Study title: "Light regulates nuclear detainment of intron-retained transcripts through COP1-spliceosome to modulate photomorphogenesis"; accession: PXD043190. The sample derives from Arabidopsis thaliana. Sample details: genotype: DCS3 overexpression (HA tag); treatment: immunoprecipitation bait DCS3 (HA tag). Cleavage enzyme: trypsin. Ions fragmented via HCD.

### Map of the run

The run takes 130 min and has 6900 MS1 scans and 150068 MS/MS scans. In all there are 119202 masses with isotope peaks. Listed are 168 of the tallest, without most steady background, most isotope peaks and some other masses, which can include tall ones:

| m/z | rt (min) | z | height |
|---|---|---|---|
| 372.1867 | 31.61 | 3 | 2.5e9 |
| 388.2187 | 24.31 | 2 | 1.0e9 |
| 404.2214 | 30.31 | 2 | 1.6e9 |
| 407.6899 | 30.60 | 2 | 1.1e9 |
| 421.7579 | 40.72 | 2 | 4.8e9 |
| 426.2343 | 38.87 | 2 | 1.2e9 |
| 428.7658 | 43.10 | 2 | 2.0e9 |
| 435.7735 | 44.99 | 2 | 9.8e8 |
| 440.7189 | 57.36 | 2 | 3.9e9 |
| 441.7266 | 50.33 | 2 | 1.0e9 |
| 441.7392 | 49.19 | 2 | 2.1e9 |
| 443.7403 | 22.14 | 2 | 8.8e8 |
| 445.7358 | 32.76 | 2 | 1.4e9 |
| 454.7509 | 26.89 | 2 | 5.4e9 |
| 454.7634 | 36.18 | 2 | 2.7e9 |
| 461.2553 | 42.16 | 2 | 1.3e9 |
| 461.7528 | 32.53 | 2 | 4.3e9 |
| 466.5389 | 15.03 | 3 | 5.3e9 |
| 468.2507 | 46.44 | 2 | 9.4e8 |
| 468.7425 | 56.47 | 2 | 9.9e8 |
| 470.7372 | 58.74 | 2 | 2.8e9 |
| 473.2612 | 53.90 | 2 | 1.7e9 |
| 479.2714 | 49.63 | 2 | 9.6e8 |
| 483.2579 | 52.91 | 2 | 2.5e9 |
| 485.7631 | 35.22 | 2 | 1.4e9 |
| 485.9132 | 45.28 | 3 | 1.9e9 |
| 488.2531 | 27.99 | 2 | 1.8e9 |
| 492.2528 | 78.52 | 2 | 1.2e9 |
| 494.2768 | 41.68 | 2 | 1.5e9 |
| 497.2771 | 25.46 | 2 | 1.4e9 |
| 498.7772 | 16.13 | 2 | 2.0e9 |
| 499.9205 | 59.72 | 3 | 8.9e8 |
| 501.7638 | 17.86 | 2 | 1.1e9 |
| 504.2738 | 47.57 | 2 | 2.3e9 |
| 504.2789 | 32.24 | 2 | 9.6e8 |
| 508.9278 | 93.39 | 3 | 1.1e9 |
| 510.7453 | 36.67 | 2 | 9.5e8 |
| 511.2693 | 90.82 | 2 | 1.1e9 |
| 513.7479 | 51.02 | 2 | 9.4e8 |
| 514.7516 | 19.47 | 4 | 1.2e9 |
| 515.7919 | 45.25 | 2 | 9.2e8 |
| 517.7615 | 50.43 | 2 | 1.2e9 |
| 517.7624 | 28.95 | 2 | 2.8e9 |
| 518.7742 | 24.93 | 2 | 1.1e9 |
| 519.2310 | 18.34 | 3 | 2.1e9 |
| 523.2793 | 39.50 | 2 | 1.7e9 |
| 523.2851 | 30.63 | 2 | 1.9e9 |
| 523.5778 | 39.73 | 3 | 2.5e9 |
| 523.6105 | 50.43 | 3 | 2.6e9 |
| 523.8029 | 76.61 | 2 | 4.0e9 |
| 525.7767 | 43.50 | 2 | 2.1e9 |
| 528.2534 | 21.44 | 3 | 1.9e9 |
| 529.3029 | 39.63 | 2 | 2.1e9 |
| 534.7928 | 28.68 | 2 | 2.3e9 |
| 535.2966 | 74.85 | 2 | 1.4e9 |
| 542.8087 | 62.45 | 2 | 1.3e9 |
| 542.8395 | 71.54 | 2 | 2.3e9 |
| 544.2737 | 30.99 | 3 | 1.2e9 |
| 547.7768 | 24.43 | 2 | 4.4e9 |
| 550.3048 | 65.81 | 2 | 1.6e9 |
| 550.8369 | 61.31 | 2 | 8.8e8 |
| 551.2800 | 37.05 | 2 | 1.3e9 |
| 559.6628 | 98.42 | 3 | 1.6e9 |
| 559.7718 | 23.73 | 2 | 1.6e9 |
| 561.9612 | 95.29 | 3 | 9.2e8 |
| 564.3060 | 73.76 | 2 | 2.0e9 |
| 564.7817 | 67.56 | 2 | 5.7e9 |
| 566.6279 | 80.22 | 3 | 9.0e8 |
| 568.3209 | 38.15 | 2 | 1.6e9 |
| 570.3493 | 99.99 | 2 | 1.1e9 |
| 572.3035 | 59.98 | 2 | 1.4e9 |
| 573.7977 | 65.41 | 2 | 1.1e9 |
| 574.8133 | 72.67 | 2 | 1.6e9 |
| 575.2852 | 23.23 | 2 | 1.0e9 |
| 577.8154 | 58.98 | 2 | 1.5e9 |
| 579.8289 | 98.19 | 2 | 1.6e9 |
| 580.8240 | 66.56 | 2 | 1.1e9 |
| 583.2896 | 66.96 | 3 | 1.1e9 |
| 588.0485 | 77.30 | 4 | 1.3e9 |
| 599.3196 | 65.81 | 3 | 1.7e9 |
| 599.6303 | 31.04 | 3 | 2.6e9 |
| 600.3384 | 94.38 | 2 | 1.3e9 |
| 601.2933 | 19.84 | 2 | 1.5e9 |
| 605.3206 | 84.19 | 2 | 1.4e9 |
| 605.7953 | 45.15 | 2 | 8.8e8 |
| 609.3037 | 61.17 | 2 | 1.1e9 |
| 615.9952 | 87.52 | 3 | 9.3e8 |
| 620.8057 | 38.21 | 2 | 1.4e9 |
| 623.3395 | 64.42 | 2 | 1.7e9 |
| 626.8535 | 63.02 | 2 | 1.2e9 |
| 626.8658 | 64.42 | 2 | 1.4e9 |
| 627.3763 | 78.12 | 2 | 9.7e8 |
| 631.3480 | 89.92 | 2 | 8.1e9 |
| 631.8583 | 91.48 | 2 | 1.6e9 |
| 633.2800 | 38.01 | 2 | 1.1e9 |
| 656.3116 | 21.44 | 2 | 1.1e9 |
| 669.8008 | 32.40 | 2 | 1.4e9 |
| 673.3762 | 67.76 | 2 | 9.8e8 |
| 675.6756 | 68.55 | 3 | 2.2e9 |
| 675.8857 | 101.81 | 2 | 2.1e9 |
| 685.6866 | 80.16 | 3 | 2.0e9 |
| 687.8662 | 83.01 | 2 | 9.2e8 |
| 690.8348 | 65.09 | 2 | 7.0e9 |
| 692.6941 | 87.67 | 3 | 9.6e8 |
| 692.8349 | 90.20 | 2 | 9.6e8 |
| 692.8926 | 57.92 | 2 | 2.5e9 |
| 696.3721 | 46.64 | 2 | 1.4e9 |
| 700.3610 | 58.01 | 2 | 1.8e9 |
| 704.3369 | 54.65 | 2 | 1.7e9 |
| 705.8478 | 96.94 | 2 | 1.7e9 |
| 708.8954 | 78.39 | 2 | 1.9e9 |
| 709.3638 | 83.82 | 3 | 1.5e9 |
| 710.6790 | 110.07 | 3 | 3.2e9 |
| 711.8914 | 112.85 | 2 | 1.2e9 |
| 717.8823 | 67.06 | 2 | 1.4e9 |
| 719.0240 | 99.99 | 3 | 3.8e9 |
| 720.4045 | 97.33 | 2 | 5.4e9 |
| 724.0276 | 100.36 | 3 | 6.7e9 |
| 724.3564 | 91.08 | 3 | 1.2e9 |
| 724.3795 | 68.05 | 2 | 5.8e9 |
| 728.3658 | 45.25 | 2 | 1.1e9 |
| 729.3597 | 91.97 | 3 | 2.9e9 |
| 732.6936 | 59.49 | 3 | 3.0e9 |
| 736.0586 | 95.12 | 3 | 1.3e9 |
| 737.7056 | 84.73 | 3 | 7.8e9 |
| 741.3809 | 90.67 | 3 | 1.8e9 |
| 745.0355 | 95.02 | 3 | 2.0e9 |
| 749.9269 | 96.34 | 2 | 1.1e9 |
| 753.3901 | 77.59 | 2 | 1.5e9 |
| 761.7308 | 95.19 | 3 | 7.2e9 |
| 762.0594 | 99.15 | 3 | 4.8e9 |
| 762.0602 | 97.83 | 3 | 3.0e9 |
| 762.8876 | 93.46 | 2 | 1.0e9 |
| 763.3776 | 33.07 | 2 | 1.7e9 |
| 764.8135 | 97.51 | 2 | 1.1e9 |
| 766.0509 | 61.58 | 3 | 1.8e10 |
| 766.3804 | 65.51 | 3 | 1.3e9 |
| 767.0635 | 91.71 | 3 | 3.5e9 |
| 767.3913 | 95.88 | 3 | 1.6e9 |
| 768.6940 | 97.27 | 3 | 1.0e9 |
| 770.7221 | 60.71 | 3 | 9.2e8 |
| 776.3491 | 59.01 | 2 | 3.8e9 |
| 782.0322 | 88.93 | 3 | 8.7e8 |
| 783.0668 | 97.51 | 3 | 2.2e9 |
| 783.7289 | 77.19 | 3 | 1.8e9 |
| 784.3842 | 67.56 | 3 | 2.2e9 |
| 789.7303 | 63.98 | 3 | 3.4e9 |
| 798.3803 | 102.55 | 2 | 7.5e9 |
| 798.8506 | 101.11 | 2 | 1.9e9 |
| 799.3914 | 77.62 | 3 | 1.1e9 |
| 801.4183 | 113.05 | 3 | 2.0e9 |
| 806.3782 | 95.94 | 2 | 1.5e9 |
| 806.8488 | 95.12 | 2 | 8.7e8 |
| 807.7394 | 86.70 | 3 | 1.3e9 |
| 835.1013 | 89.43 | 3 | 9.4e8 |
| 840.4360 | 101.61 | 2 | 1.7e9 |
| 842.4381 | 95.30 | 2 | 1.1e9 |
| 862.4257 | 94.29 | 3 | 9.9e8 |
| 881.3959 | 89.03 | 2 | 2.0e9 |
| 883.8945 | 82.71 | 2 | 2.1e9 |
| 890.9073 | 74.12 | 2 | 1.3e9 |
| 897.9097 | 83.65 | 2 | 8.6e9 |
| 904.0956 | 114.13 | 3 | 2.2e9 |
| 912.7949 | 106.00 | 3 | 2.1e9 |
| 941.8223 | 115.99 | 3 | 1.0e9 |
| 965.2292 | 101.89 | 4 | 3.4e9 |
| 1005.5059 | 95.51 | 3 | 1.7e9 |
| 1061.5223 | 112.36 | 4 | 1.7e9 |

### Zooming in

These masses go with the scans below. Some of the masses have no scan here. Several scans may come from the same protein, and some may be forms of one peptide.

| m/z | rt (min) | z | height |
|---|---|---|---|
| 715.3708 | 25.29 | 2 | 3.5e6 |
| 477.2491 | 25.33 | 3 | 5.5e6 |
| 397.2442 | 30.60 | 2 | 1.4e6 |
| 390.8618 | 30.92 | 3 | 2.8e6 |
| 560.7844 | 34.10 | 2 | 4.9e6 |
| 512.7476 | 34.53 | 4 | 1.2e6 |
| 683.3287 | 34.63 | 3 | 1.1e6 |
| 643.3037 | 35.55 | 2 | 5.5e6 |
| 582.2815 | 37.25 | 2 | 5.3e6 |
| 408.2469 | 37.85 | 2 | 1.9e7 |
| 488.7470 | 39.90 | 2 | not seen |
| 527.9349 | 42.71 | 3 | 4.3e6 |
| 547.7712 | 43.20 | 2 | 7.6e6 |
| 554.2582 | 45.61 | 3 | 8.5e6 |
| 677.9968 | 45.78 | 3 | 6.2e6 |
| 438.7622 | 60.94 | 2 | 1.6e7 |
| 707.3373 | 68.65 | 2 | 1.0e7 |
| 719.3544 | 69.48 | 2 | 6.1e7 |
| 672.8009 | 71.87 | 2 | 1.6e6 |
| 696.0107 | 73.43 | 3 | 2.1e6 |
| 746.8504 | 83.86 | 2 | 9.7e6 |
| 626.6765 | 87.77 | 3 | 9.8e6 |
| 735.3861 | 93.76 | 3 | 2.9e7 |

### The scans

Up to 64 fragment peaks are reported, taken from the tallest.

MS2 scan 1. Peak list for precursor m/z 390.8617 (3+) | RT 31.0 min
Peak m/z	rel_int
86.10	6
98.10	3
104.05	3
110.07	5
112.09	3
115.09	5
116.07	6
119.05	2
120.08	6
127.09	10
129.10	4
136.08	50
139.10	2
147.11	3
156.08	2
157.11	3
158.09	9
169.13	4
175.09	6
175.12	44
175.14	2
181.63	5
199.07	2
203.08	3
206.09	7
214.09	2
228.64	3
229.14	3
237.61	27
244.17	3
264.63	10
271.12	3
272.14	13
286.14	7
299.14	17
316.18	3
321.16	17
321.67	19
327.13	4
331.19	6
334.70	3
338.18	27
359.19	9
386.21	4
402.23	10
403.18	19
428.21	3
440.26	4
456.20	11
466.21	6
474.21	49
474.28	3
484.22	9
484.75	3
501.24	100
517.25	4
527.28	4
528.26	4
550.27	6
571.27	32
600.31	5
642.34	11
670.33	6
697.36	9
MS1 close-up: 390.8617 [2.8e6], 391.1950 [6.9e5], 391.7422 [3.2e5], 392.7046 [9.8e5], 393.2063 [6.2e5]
Sequence: AMRDPVYYR
P(correct): 99%
From: Glutamate--tRNA ligase, cytoplasmic (At5g26710, O82462)
Labelled peaks: [(175.12, "y1"), (338.18, "y2"), (501.24, "y3"), (600.31, "y4"), (697.36, "y5"), (484.75, "y7 2+"), (550.27, "y8 2+"), (203.08, "b2"), (359.19, "b3"), (474.21, "b4"), (237.61, "b4 2+"), (571.27, "b5"), (286.14, "b5 2+"), (670.33, "b6"), (157.11, "y1-H2O"), (158.09, "y1-NH3"), (321.16, "y2-NH3"), (484.22, "y3-NH3"), (456.20, "b4-H2O"), (175.09, "a2"), (331.19, "a3"), (642.34, "a6"), (272.14, "int RD"), (299.14, "int YY-CO"), (327.13, "int YY"), (403.18, "int MRD"), (104.05, "imm M"), (112.09, "imm R-NH3"), (136.08, "imm Y")]

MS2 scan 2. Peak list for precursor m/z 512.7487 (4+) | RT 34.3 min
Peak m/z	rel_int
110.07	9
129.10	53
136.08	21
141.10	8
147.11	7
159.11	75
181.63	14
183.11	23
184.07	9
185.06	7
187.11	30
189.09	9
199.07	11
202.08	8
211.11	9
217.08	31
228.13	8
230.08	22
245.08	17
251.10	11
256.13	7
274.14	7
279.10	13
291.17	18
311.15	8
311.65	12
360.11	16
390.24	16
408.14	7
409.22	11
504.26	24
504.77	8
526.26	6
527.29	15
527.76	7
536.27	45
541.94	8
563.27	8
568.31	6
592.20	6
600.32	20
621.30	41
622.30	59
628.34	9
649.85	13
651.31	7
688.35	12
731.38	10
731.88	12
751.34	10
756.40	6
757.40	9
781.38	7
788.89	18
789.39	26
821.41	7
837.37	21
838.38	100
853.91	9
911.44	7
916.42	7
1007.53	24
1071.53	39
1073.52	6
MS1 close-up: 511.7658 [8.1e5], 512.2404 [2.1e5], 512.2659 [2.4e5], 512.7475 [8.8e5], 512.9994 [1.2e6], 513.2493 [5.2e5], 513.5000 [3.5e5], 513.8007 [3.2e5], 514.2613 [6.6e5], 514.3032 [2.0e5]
Sequence: LNDEDYVKPAM(+15.99)QTHVGSK
P(correct): 99%
From: Metacaspase-4 (AMC4, O64517)
Labelled peaks: [(147.11, "y1"), (291.17, "y3"), (390.24, "y4"), (527.29, "y5"), (628.34, "y6"), (756.40, "y7"), (1071.53, "y10"), (536.27, "y10 2+"), (600.32, "y11 2+"), (649.85, "y12 2+"), (731.38, "y13 2+"), (788.89, "y14 2+"), (526.26, "y14 3+"), (228.13, "b2"), (129.10, "y1-H2O"), (274.14, "y3-NH3"), (187.11, "y4-NH3 2+"), (1007.53, "y10-CH4SO"), (527.76, "y10-NH3 2+"), (211.11, "b2-NH3"), (360.11, "int DED"), (408.14, "int EDY"), (110.07, "imm H"), (136.08, "imm Y"), (731.88, "y13 2+ M+1"), (789.39, "y14 2+ M+1")]

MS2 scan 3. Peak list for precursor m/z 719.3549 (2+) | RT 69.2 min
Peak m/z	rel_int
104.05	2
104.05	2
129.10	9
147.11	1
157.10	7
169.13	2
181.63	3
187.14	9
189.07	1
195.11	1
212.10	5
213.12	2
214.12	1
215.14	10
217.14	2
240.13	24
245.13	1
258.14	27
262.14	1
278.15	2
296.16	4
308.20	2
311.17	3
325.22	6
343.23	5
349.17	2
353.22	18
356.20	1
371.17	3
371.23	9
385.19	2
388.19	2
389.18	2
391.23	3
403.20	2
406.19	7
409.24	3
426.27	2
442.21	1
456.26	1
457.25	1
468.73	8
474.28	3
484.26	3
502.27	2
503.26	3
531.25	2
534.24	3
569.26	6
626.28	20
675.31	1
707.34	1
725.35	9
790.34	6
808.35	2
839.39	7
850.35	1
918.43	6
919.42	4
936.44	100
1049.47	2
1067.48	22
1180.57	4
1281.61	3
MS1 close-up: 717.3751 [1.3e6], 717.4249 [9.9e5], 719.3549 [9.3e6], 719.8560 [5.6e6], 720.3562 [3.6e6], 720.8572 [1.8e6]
Sequence: GVTLMPNVGYGSDK
P(correct): 99%
From: Large ribosomal subunit protein eL32z (RPL32A, P49211) (or a close relative)
Labelled peaks: [(147.11, "y1"), (262.14, "y2"), (349.17, "y3"), (406.19, "y4"), (569.26, "y5"), (626.28, "y6"), (725.35, "y7"), (839.39, "y8"), (936.44, "y9"), (468.73, "y9 2+"), (1067.48, "y10"), (534.24, "y10 2+"), (1180.57, "y11"), (1281.61, "y12"), (157.10, "b2"), (258.14, "b3"), (371.23, "b4"), (502.27, "b5"), (388.19, "y4-H2O"), (707.34, "y7-H2O"), (918.43, "y9-H2O"), (919.42, "y9-NH3"), (1049.47, "y10-H2O"), (240.13, "b3-H2O"), (353.22, "b4-H2O"), (484.26, "b5-H2O"), (129.10, "a2"), (343.23, "a4"), (474.28, "a5"), (187.14, "int TL-CO"), (212.10, "int PN"), (214.12, "int NV"), (215.14, "int TL"), (217.14, "int LM-CO"), (245.13, "int LM"), (311.17, "int PNV"), (442.21, "int MPNV"), (531.25, "int PNVGY"), (104.05, "imm M")]

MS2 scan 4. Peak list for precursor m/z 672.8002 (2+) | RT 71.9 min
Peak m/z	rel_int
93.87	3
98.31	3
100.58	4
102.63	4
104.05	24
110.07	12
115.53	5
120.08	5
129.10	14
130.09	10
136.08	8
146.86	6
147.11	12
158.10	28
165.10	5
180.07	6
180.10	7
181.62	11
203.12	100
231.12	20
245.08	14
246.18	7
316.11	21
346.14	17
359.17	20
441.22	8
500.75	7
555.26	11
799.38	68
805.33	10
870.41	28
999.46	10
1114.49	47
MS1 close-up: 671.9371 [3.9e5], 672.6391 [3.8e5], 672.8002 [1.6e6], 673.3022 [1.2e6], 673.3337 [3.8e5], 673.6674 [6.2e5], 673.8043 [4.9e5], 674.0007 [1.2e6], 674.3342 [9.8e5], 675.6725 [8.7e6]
Sequence: MVDEAPFNMYK
P(correct): 99%
From: GCN5-related N-acetyltransferase 5, chloroplastic (GNAT5, Q9LR91)
Labelled peaks: [(147.11, "y1"), (441.22, "y3"), (555.26, "y4"), (799.38, "y6"), (870.41, "y7"), (999.46, "y8"), (1114.49, "y9"), (231.12, "b2"), (346.14, "b3"), (129.10, "y1-H2O"), (130.09, "y1-NH3"), (203.12, "a2"), (245.08, "int DE"), (316.11, "int DEA"), (359.17, "int PFN"), (104.05, "imm M"), (120.08, "imm F"), (136.08, "imm Y")]

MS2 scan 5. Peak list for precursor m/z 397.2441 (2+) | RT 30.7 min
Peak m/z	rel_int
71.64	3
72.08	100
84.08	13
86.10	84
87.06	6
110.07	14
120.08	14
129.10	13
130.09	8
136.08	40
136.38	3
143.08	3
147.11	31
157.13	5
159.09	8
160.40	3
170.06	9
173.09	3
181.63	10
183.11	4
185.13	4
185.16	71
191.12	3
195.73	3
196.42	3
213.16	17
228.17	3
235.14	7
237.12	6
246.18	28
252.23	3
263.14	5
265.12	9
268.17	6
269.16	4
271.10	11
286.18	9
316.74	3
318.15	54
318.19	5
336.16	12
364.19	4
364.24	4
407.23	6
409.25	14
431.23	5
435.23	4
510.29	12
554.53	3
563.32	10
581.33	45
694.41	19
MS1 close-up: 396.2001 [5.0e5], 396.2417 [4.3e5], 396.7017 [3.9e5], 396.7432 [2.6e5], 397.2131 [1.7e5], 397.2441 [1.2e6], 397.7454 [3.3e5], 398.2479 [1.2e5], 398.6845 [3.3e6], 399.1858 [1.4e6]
Sequence: VLATYVK
P(correct): 95%
From: Glutamate--tRNA ligase, cytoplasmic (At5g26710, O82462)
Labelled peaks: [(147.11, "y1"), (246.18, "y2"), (409.25, "y3"), (510.29, "y4"), (581.33, "y5"), (694.41, "y6"), (213.16, "b2"), (129.10, "y1-H2O"), (130.09, "y1-NH3"), (228.17, "y2-H2O"), (563.32, "y5-H2O"), (185.16, "a2"), (157.13, "int LA-CO"), (173.09, "int AT"), (185.13, "int LA"), (235.14, "int YV-CO"), (237.12, "int TY-CO"), (263.14, "int YV"), (265.12, "int TY"), (268.17, "int LAT-H2O"), (286.18, "int LAT"), (318.15, "int ATY-H2O"), (336.16, "int ATY"), (364.19, "int TYV"), (435.23, "int ATYV"), (72.08, "imm V"), (84.08, "imm K-NH3"), (86.10, "imm L/I"), (136.08, "imm Y")]

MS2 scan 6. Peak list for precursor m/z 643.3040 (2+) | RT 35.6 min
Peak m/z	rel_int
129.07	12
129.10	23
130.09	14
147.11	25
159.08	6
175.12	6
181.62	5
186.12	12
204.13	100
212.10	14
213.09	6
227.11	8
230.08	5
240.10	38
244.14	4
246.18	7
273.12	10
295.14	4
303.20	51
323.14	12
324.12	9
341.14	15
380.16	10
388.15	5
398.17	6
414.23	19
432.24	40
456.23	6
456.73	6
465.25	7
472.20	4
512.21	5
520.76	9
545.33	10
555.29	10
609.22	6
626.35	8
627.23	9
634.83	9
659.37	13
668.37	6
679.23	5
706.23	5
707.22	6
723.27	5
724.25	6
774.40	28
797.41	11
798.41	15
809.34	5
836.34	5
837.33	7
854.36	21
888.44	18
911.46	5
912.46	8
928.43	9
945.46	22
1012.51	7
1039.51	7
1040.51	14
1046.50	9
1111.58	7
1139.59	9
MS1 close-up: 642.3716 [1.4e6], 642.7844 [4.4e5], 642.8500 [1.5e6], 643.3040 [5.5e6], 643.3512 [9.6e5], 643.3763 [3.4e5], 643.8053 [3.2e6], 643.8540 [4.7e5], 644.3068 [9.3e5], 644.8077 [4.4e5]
Sequence: (-17.03)-QQTGNDNIEVGK
P(correct): 99%
From: Metacaspase-4 (AMC4, O64517)
Labelled peaks: [(147.11, "y1"), (204.13, "y2"), (303.20, "y3"), (432.24, "y4"), (545.33, "y5"), (659.37, "y6"), (774.40, "y7"), (888.44, "y8"), (945.46, "y9"), (1046.50, "y10"), (240.10, "b2"), (341.14, "b3"), (398.17, "b4"), (512.21, "b5"), (627.23, "b6"), (854.36, "b8"), (129.10, "y1-H2O"), (130.09, "y1-NH3"), (186.12, "y2-H2O"), (414.23, "y4-H2O"), (928.43, "y9-NH3"), (323.14, "b3-H2O"), (324.12, "b3-NH3"), (380.16, "b4-H2O"), (609.22, "b6-H2O"), (723.27, "b7-H2O"), (724.25, "b7-NH3"), (836.34, "b8-H2O"), (837.33, "b8-NH3"), (212.10, "a2"), (159.08, "int TG"), (230.08, "int ND"), (273.12, "int TGN"), (388.15, "int TGND"), (472.20, "int DNIE")]

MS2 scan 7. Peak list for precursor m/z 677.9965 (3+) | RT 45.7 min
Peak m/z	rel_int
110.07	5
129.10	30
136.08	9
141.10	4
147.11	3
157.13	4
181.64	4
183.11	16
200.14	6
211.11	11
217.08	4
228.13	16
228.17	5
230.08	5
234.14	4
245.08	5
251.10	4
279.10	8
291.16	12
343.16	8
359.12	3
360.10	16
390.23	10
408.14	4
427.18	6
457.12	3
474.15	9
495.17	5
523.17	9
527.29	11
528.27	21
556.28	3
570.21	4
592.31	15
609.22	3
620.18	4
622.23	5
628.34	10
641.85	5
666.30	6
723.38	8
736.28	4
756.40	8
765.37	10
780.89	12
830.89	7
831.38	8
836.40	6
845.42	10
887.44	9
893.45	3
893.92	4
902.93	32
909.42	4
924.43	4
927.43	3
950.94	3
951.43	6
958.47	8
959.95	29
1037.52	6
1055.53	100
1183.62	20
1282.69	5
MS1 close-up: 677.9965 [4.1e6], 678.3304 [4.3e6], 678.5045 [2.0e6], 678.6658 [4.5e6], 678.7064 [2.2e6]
Against scan 2, the neutral mass is about 16.00 Da lighter. Shared peaks include that scan's b2, y1, y3, y4, y5, y6 and y7. Moved by the same mass, divided by the ion's charge: that scan's y10 to 1055.53, y10 2+ to 528.27, y11 2+ to 592.31, y12 2+ to 641.85, y13 2+ to 723.38.
Sequence: LNDEDYVKPAMQTHVGSK
P(correct): 99%
From: Metacaspase-4 (AMC4, O64517)
Labelled peaks: [(147.11, "y1"), (234.14, "y2"), (291.16, "y3"), (390.23, "y4"), (527.29, "y5"), (628.34, "y6"), (756.40, "y7"), (887.44, "y8"), (958.47, "y9"), (1055.53, "y10"), (528.27, "y10 2+"), (1183.62, "y11"), (592.31, "y11 2+"), (1282.69, "y12"), (641.85, "y12 2+"), (723.38, "y13 2+"), (780.89, "y14 2+"), (845.42, "y15 2+"), (902.93, "y16 2+"), (959.95, "y17 2+"), (228.13, "b2"), (343.16, "b3"), (129.10, "y1-H2O"), (1037.52, "y10-H2O"), (836.40, "y15-H2O 2+"), (893.92, "y16-H2O 2+"), (950.94, "y17-H2O 2+"), (951.43, "y17-NH3 2+"), (211.11, "b2-NH3"), (570.21, "b5-NH3"), (200.14, "a2"), (217.08, "int DE-CO"), (228.17, "int VK"), (230.08, "int ND"), (245.08, "int DE"), (251.10, "int DY-CO"), (279.10, "int DY"), (359.12, "int NDE"), (360.10, "int DED"), (408.14, "int EDY"), (474.15, "int NDED"), (523.17, "int DEDY"), (666.30, "int PAMQTH"), (110.07, "imm H"), (136.08, "imm Y")]

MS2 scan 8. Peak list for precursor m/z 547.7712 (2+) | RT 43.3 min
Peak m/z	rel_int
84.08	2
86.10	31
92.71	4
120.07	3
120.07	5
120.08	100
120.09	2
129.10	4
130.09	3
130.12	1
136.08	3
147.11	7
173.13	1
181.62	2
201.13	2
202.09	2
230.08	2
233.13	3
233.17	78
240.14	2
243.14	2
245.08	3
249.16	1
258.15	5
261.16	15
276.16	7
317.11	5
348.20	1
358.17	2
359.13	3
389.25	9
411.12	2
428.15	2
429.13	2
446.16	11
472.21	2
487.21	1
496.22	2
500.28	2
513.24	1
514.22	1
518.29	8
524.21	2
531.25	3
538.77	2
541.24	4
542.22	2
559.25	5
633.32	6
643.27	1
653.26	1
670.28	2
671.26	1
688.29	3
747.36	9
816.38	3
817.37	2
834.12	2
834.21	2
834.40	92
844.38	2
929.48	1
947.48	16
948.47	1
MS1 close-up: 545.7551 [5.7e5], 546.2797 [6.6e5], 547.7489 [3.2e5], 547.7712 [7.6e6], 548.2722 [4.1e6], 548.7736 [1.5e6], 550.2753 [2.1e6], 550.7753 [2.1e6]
Sequence: FLSNDELEK
P(correct): 99%
From: GCN5-related N-acetyltransferase 5, chloroplastic (GNAT5, Q9LR91)
Labelled peaks: [(147.11, "y1"), (276.16, "y2"), (389.25, "y3"), (518.29, "y4"), (633.32, "y5"), (747.36, "y6"), (834.40, "y7"), (947.48, "y8"), (261.16, "b2"), (348.20, "b3"), (129.10, "y1-H2O"), (130.09, "y1-NH3"), (258.15, "y2-H2O"), (500.28, "y4-H2O"), (816.38, "y7-H2O"), (817.37, "y7-NH3"), (929.48, "y8-H2O"), (233.17, "a2"), (538.77, "parent-H2O 2+"), (173.13, "int LS-CO"), (201.13, "int LS"), (202.09, "int SN"), (230.08, "int ND"), (243.14, "int EL"), (245.08, "int DE"), (317.11, "int SND"), (358.17, "int DEL"), (359.13, "int NDE"), (446.16, "int SNDE"), (487.21, "int DELE"), (84.08, "imm K-NH3"), (86.10, "imm L/I"), (120.08, "imm F")]

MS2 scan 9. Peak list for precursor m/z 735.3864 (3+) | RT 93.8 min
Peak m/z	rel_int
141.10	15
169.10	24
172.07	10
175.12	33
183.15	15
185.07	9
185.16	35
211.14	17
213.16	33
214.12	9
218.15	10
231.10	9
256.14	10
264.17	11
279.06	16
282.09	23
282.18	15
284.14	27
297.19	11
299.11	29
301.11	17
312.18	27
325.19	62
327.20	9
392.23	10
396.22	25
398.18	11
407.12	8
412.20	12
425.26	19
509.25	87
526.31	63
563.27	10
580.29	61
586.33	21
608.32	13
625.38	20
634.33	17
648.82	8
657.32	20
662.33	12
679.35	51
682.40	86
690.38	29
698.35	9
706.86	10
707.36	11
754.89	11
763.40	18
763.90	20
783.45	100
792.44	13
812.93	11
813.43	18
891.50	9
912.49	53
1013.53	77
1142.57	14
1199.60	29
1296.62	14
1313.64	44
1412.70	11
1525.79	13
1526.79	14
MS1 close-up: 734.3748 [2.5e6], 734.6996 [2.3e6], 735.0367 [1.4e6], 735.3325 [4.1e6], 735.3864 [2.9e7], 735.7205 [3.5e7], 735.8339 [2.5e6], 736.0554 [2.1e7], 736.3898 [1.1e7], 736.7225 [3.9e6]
Sequence: unidentified

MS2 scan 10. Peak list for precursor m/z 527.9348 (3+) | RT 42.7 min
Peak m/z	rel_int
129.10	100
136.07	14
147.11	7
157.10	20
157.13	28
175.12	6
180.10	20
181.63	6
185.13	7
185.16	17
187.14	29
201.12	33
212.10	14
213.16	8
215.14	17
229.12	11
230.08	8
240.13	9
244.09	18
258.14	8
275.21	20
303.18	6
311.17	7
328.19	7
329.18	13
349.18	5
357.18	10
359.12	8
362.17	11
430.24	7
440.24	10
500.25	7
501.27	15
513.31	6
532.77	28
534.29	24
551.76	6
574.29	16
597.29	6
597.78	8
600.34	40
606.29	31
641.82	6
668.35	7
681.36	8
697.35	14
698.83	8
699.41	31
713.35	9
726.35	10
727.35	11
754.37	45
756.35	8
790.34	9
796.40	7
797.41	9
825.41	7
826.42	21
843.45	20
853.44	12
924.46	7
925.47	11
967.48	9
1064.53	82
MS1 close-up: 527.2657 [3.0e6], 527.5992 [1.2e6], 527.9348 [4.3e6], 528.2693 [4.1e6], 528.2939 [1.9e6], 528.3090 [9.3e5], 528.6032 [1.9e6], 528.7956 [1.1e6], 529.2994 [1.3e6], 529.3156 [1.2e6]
Against scan 3, this peptide measures about 144.09 Da heavier. The peaks in common include that scan's b2, b3 and y1. Shifted by that mass, divided by the ion's charge: scan 3's y10 2+ to 606.29 (y11 2+ here).
Sequence: GVTLM(+15.99)PNVGYGSDKK
P(correct): 99%
From: Large ribosomal subunit protein eL32z (RPL32A, P49211) (or a close relative)
Labelled peaks: [(147.11, "y1"), (275.21, "y2"), (534.29, "y5"), (697.35, "y6"), (349.18, "y6 2+"), (754.37, "y7"), (853.44, "y8"), (967.48, "y9"), (1064.53, "y10"), (532.77, "y10 2+"), (606.29, "y11 2+"), (713.35, "y13 2+"), (157.10, "b2"), (258.14, "b3"), (574.29, "y11-CH4SO 2+"), (597.29, "y11-H2O 2+"), (597.78, "y11-NH3 2+"), (681.36, "y13-CH4SO 2+"), (240.13, "b3-H2O"), (500.25, "b5-H2O"), (129.10, "a2"), (187.14, "int TL-CO"), (201.12, "int VT"), (212.10, "int PN"), (215.14, "int TL"), (311.17, "int PNV"), (362.17, "int TLM(+15.99)"), (136.07, "imm Y")]
Looks chimeric with: GADIVVATPGR (2+, m/z 528.29): y1 175.12, b3 244.09, b4 357.18, y4 430.24, y5 501.27, y6 600.34, y7 699.41

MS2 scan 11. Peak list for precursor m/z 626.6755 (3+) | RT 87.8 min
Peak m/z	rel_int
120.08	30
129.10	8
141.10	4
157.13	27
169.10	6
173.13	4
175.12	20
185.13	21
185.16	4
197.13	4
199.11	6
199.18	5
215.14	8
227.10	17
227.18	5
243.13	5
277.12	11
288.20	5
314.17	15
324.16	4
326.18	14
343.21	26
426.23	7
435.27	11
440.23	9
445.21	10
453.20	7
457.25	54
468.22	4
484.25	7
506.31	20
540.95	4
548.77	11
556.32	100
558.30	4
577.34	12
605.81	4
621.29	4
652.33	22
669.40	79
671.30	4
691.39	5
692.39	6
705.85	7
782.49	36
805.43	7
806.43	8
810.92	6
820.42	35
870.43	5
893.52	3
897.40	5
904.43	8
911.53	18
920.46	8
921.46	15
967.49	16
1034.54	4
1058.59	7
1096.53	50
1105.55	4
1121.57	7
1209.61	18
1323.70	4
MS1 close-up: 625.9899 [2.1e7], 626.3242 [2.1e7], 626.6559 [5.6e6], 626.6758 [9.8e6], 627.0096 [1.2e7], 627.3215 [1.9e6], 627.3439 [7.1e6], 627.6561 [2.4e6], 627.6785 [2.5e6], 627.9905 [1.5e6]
Sequence: KAPEPEPAFEILVNPAR
P(correct): 99%
From: 26S proteasome non-ATPase regulatory subunit 1 homolog A (RPN2A, O48844)
Labelled peaks: [(175.12, "y1"), (343.21, "y3"), (457.25, "y4"), (556.32, "y5"), (669.40, "y6"), (782.49, "y7"), (911.53, "y8"), (1058.59, "y9"), (426.23, "b4"), (652.33, "b6"), (820.42, "b8"), (967.49, "b9"), (484.25, "b9 2+"), (1096.53, "b10"), (548.77, "b10 2+"), (1209.61, "b11"), (326.18, "y3-NH3"), (440.23, "y4-NH3"), (893.52, "y8-H2O"), (141.10, "int AP-CO"), (169.10, "int AP"), (199.11, "int PE-CO"), (199.18, "int IL-CO"), (215.14, "int EI-CO"), (227.10, "int PE"), (227.18, "int IL"), (243.13, "int EI"), (277.12, "int FE"), (324.16, "int PEP"), (445.21, "int EPAF"), (453.20, "int PEPE"), (621.29, "int PEPEPA"), (671.30, "int PEPAFE"), (120.08, "imm F")]

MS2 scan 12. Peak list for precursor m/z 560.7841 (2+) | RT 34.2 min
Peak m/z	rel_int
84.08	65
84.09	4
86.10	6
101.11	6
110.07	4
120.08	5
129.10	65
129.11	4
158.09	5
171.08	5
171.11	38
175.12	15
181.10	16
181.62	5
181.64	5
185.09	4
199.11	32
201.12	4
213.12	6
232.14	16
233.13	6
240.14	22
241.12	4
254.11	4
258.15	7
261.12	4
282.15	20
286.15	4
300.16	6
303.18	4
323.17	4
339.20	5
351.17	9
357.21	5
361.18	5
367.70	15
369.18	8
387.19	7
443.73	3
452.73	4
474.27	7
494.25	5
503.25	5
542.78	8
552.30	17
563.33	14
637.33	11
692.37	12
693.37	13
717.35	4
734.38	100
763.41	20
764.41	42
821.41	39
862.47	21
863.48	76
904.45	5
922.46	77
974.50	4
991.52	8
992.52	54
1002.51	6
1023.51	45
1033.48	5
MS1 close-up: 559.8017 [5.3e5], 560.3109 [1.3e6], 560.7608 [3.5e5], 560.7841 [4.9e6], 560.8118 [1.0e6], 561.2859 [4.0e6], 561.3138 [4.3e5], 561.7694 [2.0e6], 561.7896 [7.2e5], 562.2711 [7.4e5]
Sequence: PTTSPYLEGR
P(correct): 99%
From: Probable plastid-lipid-associated protein 9, chloroplastic (PAP9, Q9M2P7)
Labelled peaks: [(175.12, "y1"), (232.14, "y2"), (361.18, "y3"), (474.27, "y4"), (637.33, "y5"), (734.38, "y6"), (367.70, "y6 2+"), (821.41, "y7"), (922.46, "y8"), (1023.51, "y9"), (199.11, "b2"), (300.16, "b3"), (387.19, "b4"), (158.09, "y1-NH3"), (717.35, "y6-NH3"), (904.45, "y8-H2O"), (452.73, "y8-H2O 2+"), (503.25, "y9-H2O 2+"), (181.10, "b2-H2O"), (282.15, "b3-H2O"), (369.18, "b4-H2O"), (171.11, "a2"), (185.09, "int SP"), (233.13, "int PY-CO"), (261.12, "int PY"), (86.10, "imm L/I"), (129.11, "imm R")]

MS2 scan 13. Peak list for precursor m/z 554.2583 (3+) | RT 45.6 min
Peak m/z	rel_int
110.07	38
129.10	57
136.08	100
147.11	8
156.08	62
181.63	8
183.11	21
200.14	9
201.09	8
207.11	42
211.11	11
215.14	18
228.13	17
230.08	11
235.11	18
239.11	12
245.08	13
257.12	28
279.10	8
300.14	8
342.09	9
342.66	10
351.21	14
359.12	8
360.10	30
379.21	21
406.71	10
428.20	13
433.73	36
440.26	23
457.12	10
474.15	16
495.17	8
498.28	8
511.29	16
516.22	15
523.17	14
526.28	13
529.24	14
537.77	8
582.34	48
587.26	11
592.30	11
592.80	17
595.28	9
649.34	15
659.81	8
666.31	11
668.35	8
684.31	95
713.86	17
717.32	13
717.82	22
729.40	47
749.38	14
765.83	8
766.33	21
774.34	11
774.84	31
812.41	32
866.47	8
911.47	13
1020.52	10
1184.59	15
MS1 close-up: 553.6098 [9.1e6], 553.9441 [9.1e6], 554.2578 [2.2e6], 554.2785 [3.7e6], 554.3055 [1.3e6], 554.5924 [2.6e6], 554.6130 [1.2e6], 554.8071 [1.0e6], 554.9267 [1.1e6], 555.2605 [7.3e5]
Against scan 7, this peptide measures about 371.21 Da lighter. Shared peaks include that scan's b2. Moved by the same mass: scan 7's y5 to 156.08 (y1 here), y6 to 257.12 (y2 here), y8 to 516.22 (y4 here), y9 to 587.26 (y5 here), y10 to 684.31 (y6 here).
Sequence: LNDEDYVKPAMQTH
P(correct): 99%
From: Metacaspase-4 (AMC4, O64517)
Labelled peaks: [(156.08, "y1"), (257.12, "y2"), (516.22, "y4"), (587.26, "y5"), (684.31, "y6"), (342.66, "y6 2+"), (812.41, "y7"), (406.71, "y7 2+"), (911.47, "y8"), (595.28, "y10 2+"), (659.81, "y11 2+"), (717.32, "y12 2+"), (774.34, "y13 2+"), (228.13, "b2"), (239.11, "y2-H2O"), (666.31, "y6-H2O"), (765.83, "y13-NH3 2+"), (211.11, "b2-NH3"), (529.24, "b9-NH3 2+"), (200.14, "a2"), (230.08, "int ND"), (245.08, "int DE"), (279.10, "int DY"), (300.14, "int PAM"), (342.09, "int DED-H2O"), (359.12, "int NDE"), (360.10, "int DED"), (428.20, "int PAMQ"), (474.15, "int NDED"), (523.17, "int DEDY"), (110.07, "imm H"), (136.08, "imm Y")]

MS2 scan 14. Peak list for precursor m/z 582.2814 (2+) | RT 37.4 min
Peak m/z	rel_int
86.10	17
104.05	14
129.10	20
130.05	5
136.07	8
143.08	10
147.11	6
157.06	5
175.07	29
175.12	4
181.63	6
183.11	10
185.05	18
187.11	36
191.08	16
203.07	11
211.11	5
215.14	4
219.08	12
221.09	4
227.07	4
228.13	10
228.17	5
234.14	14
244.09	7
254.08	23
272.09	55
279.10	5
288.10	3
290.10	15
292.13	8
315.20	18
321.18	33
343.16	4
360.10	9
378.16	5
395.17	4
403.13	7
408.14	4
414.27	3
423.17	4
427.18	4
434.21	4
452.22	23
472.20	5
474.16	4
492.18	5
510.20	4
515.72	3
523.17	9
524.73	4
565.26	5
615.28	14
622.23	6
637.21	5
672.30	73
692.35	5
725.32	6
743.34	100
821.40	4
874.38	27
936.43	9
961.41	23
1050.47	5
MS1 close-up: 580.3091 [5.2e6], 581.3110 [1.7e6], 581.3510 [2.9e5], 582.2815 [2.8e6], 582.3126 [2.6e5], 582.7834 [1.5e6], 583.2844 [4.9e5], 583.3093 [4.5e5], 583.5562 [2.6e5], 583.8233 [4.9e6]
Compared with scan 13, this peptide measures about 497.20 Da lighter. The peaks in common include scan 13's b2. Moved by the same mass: that scan's y6 to 187.11 (y2 here), y7 to 315.20 (y3 here), y8 to 414.27 (y4 here).
Sequence: LNDEDYVKPA
P(correct): 99%
From: Metacaspase-4 (AMC4, O64517)
Labelled peaks: [(187.11, "y2"), (315.20, "y3"), (414.27, "y4"), (692.35, "y6"), (821.40, "y7"), (936.43, "y8"), (1050.47, "y9"), (228.13, "b2"), (343.16, "b3"), (472.20, "b4"), (211.11, "b2-NH3"), (86.10, "imm L/I"), (136.07, "imm Y")]

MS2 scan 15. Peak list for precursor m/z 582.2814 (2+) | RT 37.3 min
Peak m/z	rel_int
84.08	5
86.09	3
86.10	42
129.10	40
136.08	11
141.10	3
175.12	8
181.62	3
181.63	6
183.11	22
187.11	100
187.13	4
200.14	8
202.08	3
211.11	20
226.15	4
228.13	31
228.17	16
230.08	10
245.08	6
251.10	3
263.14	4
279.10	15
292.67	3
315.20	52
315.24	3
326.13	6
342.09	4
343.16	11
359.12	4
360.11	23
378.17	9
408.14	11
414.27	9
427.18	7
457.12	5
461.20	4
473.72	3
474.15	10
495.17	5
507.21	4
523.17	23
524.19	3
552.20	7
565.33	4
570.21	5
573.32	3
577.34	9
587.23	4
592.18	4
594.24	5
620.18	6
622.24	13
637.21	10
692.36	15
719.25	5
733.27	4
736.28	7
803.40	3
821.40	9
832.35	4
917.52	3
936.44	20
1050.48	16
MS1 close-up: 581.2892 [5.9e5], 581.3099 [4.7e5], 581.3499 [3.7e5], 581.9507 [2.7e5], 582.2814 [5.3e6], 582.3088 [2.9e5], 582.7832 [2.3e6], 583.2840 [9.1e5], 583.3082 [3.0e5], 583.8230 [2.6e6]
Same precursor as scan 14 and at about the same time. Shared peaks include that scan's b3, y2, y3, y4, y6, y7, y8 and y9.
Sequence: LNDEDYVKPA
P(correct): 99%
From: Metacaspase-4 (AMC4, O64517)
Labelled peaks: [(187.11, "y2"), (315.20, "y3"), (414.27, "y4"), (577.34, "y5"), (692.36, "y6"), (821.40, "y7"), (936.44, "y8"), (1050.48, "y9"), (228.13, "b2"), (343.16, "b3"), (587.23, "b5"), (803.40, "y7-H2O"), (211.11, "b2-NH3"), (326.13, "b3-NH3"), (570.21, "b5-NH3"), (733.27, "b6-NH3"), (832.35, "b7-NH3"), (200.14, "a2"), (202.08, "int ND-CO"), (226.15, "int KP"), (228.17, "int VK"), (230.08, "int ND"), (245.08, "int DE"), (251.10, "int DY-CO"), (263.14, "int YV"), (279.10, "int DY"), (342.09, "int DED-H2O"), (359.12, "int NDE"), (360.11, "int DED"), (378.17, "int DYV"), (408.14, "int EDY"), (474.15, "int NDED"), (507.21, "int EDYV"), (523.17, "int DEDY"), (84.08, "imm K-NH3"), (86.10, "imm L/I"), (136.08, "imm Y")]

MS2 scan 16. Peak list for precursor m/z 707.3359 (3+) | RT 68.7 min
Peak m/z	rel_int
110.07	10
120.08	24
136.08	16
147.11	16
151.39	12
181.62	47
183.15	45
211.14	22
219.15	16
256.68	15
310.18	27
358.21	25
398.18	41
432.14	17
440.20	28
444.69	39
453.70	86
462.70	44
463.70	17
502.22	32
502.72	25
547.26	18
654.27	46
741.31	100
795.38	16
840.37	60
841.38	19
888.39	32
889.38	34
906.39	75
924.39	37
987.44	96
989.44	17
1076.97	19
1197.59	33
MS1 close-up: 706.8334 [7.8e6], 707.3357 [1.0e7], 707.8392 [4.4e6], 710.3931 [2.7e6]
Sequence: not identified

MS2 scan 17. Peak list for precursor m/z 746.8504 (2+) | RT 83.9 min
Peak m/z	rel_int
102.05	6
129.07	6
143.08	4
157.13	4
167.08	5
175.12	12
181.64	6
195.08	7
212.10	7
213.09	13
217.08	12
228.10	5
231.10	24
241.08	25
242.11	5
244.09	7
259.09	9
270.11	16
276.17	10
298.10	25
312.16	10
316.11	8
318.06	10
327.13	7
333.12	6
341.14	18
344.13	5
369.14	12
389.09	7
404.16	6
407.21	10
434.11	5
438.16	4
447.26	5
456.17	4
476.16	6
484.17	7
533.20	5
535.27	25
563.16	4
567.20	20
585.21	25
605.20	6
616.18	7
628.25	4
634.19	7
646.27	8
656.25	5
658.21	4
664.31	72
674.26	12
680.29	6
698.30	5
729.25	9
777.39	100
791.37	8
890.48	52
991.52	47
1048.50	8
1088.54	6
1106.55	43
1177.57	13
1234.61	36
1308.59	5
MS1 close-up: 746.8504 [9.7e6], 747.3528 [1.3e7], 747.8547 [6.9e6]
Sequence: EEGADTLIEQMTR
P(correct): 99%
From: 26S proteasome non-ATPase regulatory subunit 1 homolog A (RPN2A, O48844) (or a close relative)
Labelled peaks: [(175.12, "y1"), (276.17, "y2"), (407.21, "y3"), (535.27, "y4"), (664.31, "y5"), (777.39, "y6"), (890.48, "y7"), (991.52, "y8"), (1106.55, "y9"), (1234.61, "y11"), (259.09, "b2"), (316.11, "b3"), (1088.54, "y9-H2O"), (241.08, "b2-H2O"), (298.10, "b3-H2O"), (369.14, "b4-H2O"), (484.17, "b5-H2O"), (585.21, "b6-H2O"), (698.30, "b7-H2O"), (102.05, "a1"), (231.10, "a2"), (129.07, "int GA"), (217.08, "int DT"), (244.09, "int GAD")]

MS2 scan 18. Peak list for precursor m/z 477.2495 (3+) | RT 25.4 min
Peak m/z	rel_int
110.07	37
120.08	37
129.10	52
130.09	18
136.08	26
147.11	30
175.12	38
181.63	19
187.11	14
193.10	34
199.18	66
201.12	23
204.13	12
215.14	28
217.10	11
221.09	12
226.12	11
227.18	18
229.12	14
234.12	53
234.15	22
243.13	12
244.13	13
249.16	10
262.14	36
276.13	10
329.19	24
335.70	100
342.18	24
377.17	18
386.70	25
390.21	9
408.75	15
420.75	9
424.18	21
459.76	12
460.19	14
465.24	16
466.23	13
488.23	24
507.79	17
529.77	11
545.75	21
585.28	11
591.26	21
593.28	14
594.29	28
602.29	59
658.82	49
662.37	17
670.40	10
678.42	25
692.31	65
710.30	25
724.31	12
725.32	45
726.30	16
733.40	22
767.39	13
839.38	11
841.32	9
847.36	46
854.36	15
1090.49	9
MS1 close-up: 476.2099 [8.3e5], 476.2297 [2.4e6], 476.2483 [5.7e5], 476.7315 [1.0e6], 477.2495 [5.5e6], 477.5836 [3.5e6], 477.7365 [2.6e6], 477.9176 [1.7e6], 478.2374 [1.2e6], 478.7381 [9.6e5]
Sequence: IILDKHEDTMSK
P(correct): 99%
From: 26S proteasome non-ATPase regulatory subunit 1 homolog A (RPN2A, O48844) (or a close relative)
Labelled peaks: [(147.11, "y1"), (234.15, "y2"), (466.23, "y4"), (710.30, "y6"), (847.36, "y7"), (424.18, "y7 2+"), (488.23, "y8 2+"), (1090.49, "y9"), (545.75, "y9 2+"), (602.29, "y10 2+"), (227.18, "b2"), (129.10, "y1-H2O"), (130.09, "y1-NH3"), (593.28, "y10-H2O 2+"), (199.18, "a2"), (110.07, "imm H")]

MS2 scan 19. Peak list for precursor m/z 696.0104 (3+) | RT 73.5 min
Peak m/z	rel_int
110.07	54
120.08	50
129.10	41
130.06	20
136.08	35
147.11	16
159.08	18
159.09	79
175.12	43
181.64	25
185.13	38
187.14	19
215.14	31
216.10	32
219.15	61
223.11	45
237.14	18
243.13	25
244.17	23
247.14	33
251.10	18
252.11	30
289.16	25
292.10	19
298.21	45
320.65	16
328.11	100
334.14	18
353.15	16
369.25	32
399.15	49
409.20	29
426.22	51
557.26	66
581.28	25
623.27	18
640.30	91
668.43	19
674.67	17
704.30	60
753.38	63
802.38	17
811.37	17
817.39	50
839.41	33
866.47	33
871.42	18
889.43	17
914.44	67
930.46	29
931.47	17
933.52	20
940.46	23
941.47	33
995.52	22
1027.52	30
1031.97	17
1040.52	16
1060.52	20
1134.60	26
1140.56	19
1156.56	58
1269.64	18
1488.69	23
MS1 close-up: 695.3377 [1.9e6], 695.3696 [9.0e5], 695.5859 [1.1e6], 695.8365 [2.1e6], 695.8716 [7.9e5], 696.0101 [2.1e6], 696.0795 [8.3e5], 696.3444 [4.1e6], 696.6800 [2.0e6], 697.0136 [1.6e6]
Sequence: FVVHNTSELELLM(+15.99)MHNR
P(correct): 95%
From: Large ribosomal subunit protein eL32z (RPL32A, P49211)
Labelled peaks: [(175.12, "y1"), (289.16, "y2"), (426.22, "y3"), (557.26, "y4"), (704.30, "y5"), (817.39, "y6"), (409.20, "y6 2+"), (930.46, "y7"), (802.38, "y13 2+"), (247.14, "b2"), (914.44, "b8"), (1027.52, "b9"), (1156.56, "b10"), (1269.64, "b11"), (640.30, "y5-CH4SO"), (753.38, "y6-CH4SO"), (866.47, "y7-CH4SO"), (995.52, "y8-CH4SO"), (219.15, "a2"), (110.07, "imm H"), (120.08, "imm F")]

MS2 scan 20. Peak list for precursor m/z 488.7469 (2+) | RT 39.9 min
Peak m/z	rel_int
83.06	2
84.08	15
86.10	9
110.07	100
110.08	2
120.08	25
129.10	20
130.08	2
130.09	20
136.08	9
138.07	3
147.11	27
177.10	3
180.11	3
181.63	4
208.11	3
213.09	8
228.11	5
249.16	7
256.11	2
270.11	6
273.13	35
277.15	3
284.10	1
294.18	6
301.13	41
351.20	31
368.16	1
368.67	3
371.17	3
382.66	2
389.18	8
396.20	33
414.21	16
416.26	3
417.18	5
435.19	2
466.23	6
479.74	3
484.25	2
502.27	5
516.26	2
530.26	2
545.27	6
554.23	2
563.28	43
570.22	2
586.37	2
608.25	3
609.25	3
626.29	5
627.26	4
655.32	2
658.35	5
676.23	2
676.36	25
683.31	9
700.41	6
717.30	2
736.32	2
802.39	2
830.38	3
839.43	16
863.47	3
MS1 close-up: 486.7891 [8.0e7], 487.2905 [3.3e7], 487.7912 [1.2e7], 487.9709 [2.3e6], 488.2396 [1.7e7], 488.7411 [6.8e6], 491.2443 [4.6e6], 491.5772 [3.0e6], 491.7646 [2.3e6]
Sequence: HYLPN(+0.98)GFK
P(correct): 99%
From: Large ribosomal subunit protein eL32z (RPL32A, P49211) (or a close relative)
Labelled peaks: [(147.11, "y1"), (294.18, "y2"), (351.20, "y3"), (466.23, "y4"), (563.28, "y5"), (676.36, "y6"), (839.43, "y7"), (301.13, "b2"), (414.21, "b3"), (626.29, "b5"), (683.31, "b6"), (830.38, "b7"), (129.10, "y1-H2O"), (130.09, "y1-NH3"), (277.15, "y2-NH3"), (396.20, "b3-H2O"), (273.13, "a2"), (655.32, "a6"), (802.39, "a7"), (479.74, "parent-H2O 2+"), (213.09, "int PN(+0.98)"), (270.11, "int PN(+0.98)G"), (417.18, "int PN(+0.98)GF"), (84.08, "imm K-NH3"), (86.10, "imm L/I"), (110.07, "imm H"), (120.08, "imm F"), (136.08, "imm Y")]

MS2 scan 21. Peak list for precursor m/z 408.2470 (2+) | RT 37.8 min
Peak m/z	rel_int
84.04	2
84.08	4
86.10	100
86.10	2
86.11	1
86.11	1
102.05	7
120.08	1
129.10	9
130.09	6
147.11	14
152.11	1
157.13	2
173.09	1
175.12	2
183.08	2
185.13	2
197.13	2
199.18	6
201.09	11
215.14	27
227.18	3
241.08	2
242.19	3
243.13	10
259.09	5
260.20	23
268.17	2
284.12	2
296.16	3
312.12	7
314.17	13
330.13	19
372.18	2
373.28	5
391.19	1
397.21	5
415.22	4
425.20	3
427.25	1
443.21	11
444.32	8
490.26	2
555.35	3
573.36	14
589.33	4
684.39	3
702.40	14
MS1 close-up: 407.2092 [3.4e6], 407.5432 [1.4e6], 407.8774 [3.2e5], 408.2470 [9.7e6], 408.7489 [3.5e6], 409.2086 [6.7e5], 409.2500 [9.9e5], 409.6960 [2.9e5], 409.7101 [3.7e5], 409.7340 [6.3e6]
Sequence: LEEAIIK
P(correct): 90%
Not ruled out: LEEALLK (confidence 5%)
I/L variants: identical fragment masses.
From: 26S proteasome non-ATPase regulatory subunit 1 homolog A (RPN2A, O48844) (or a close relative)
Labelled peaks, taking the likeliest candidate: [(147.11, "y1"), (260.20, "y2"), (373.28, "y3"), (444.32, "y4"), (573.36, "y5"), (702.40, "y6"), (243.13, "b2"), (372.18, "b3"), (443.21, "b4"), (129.10, "y1-H2O"), (130.09, "y1-NH3"), (242.19, "y2-H2O"), (555.35, "y5-H2O"), (684.39, "y6-H2O"), (425.20, "b4-H2O"), (215.14, "a2"), (415.22, "a4"), (157.13, "int AI-CO"), (173.09, "int EA-CO"), (183.08, "int EA-H2O"), (185.13, "int AI"), (199.18, "int II-CO"), (201.09, "int EA"), (227.18, "int II"), (241.08, "int EE-H2O"), (259.09, "int EE"), (296.16, "int EAI-H2O"), (312.12, "int EEA-H2O"), (314.17, "int EAI"), (330.13, "int EEA"), (427.25, "int EAII"), (84.04, "imm E-H2O"), (84.08, "imm K-NH3"), (86.10, "imm L/I"), (102.05, "imm E")]

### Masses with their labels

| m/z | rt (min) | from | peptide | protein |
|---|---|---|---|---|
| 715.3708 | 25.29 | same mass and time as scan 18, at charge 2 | IILDKHEDTMSK | RPN2A (or a close relative) |
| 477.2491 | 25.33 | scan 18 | IILDKHEDTMSK | RPN2A (or a close relative) |
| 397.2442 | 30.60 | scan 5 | VLATYVK | At5g26710 |
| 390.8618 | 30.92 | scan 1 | AMRDPVYYR | At5g26710 |
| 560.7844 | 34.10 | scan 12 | PTTSPYLEGR | PAP9 |
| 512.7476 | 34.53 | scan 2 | LNDEDYVKPAM(+15.99)QTHVGSK | AMC4 |
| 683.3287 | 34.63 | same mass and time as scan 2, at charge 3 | LNDEDYVKPAM(+15.99)QTHVGSK | AMC4 |
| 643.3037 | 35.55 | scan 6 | (-17.03)-QQTGNDNIEVGK | AMC4 |
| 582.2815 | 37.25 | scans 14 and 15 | LNDEDYVKPA | AMC4 |
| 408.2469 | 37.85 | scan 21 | LEEAIIK | RPN2A (or a close relative) |
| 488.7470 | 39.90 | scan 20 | HYLPN(+0.98)GFK | RPL32A (or a close relative) |
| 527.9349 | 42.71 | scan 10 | GVTLM(+15.99)PNVGYGSDKK | RPL32A (or a close relative) |
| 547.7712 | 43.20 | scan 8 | FLSNDELEK | GNAT5 |
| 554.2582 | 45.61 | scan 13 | LNDEDYVKPAMQTH | AMC4 |
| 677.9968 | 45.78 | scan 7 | LNDEDYVKPAMQTHVGSK | AMC4 |
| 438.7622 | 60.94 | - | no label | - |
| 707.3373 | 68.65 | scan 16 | no label | - |
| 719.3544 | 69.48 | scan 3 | GVTLMPNVGYGSDK | RPL32A (or a close relative) |
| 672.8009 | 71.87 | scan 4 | MVDEAPFNMYK | GNAT5 |
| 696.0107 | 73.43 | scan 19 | FVVHNTSELELLM(+15.99)MHNR | RPL32A |
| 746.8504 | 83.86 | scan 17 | EEGADTLIEQMTR | RPN2A (or a close relative) |
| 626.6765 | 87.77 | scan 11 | KAPEPEPAFEILVNPAR | RPN2A |
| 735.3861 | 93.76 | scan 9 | no label | - |

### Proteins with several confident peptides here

- Scans 1 and 5: 2 peptides of Glutamate--tRNA ligase, cytoplasmic (At5g26710, O82462). These scans cover residues 167-173 and 366-374 of its 719 residues.
- Scans 2, 6, 7, 13, 14 and 15: 4 peptides of Metacaspase-4 (AMC4, O64517). These scans cover residues 238-249 and 303-320 of its 418 residues.
- Scans 3, 10, 19 and 20: 4 peptides of Large ribosomal subunit protein eL32z (RPL32A, P49211). These scans cover residues 49-63, 66-73 and 75-91 of its 133 residues. 3 of the peptides could also come from a close relative.
- Scans 4 and 8: 2 peptides of GCN5-related N-acetyltransferase 5, chloroplastic (GNAT5, Q9LR91). These scans cover residues 83-91 and 256-266 of its 319 residues.
- Scans 11, 17, 18 and 21: 4 peptides of 26S proteasome non-ATPase regulatory subunit 1 homolog A (RPN2A, O48844). These scans cover residues 167-173, 570-582, 726-737 and 903-919 of its 1004 residues. 3 of the peptides could also come from a close relative.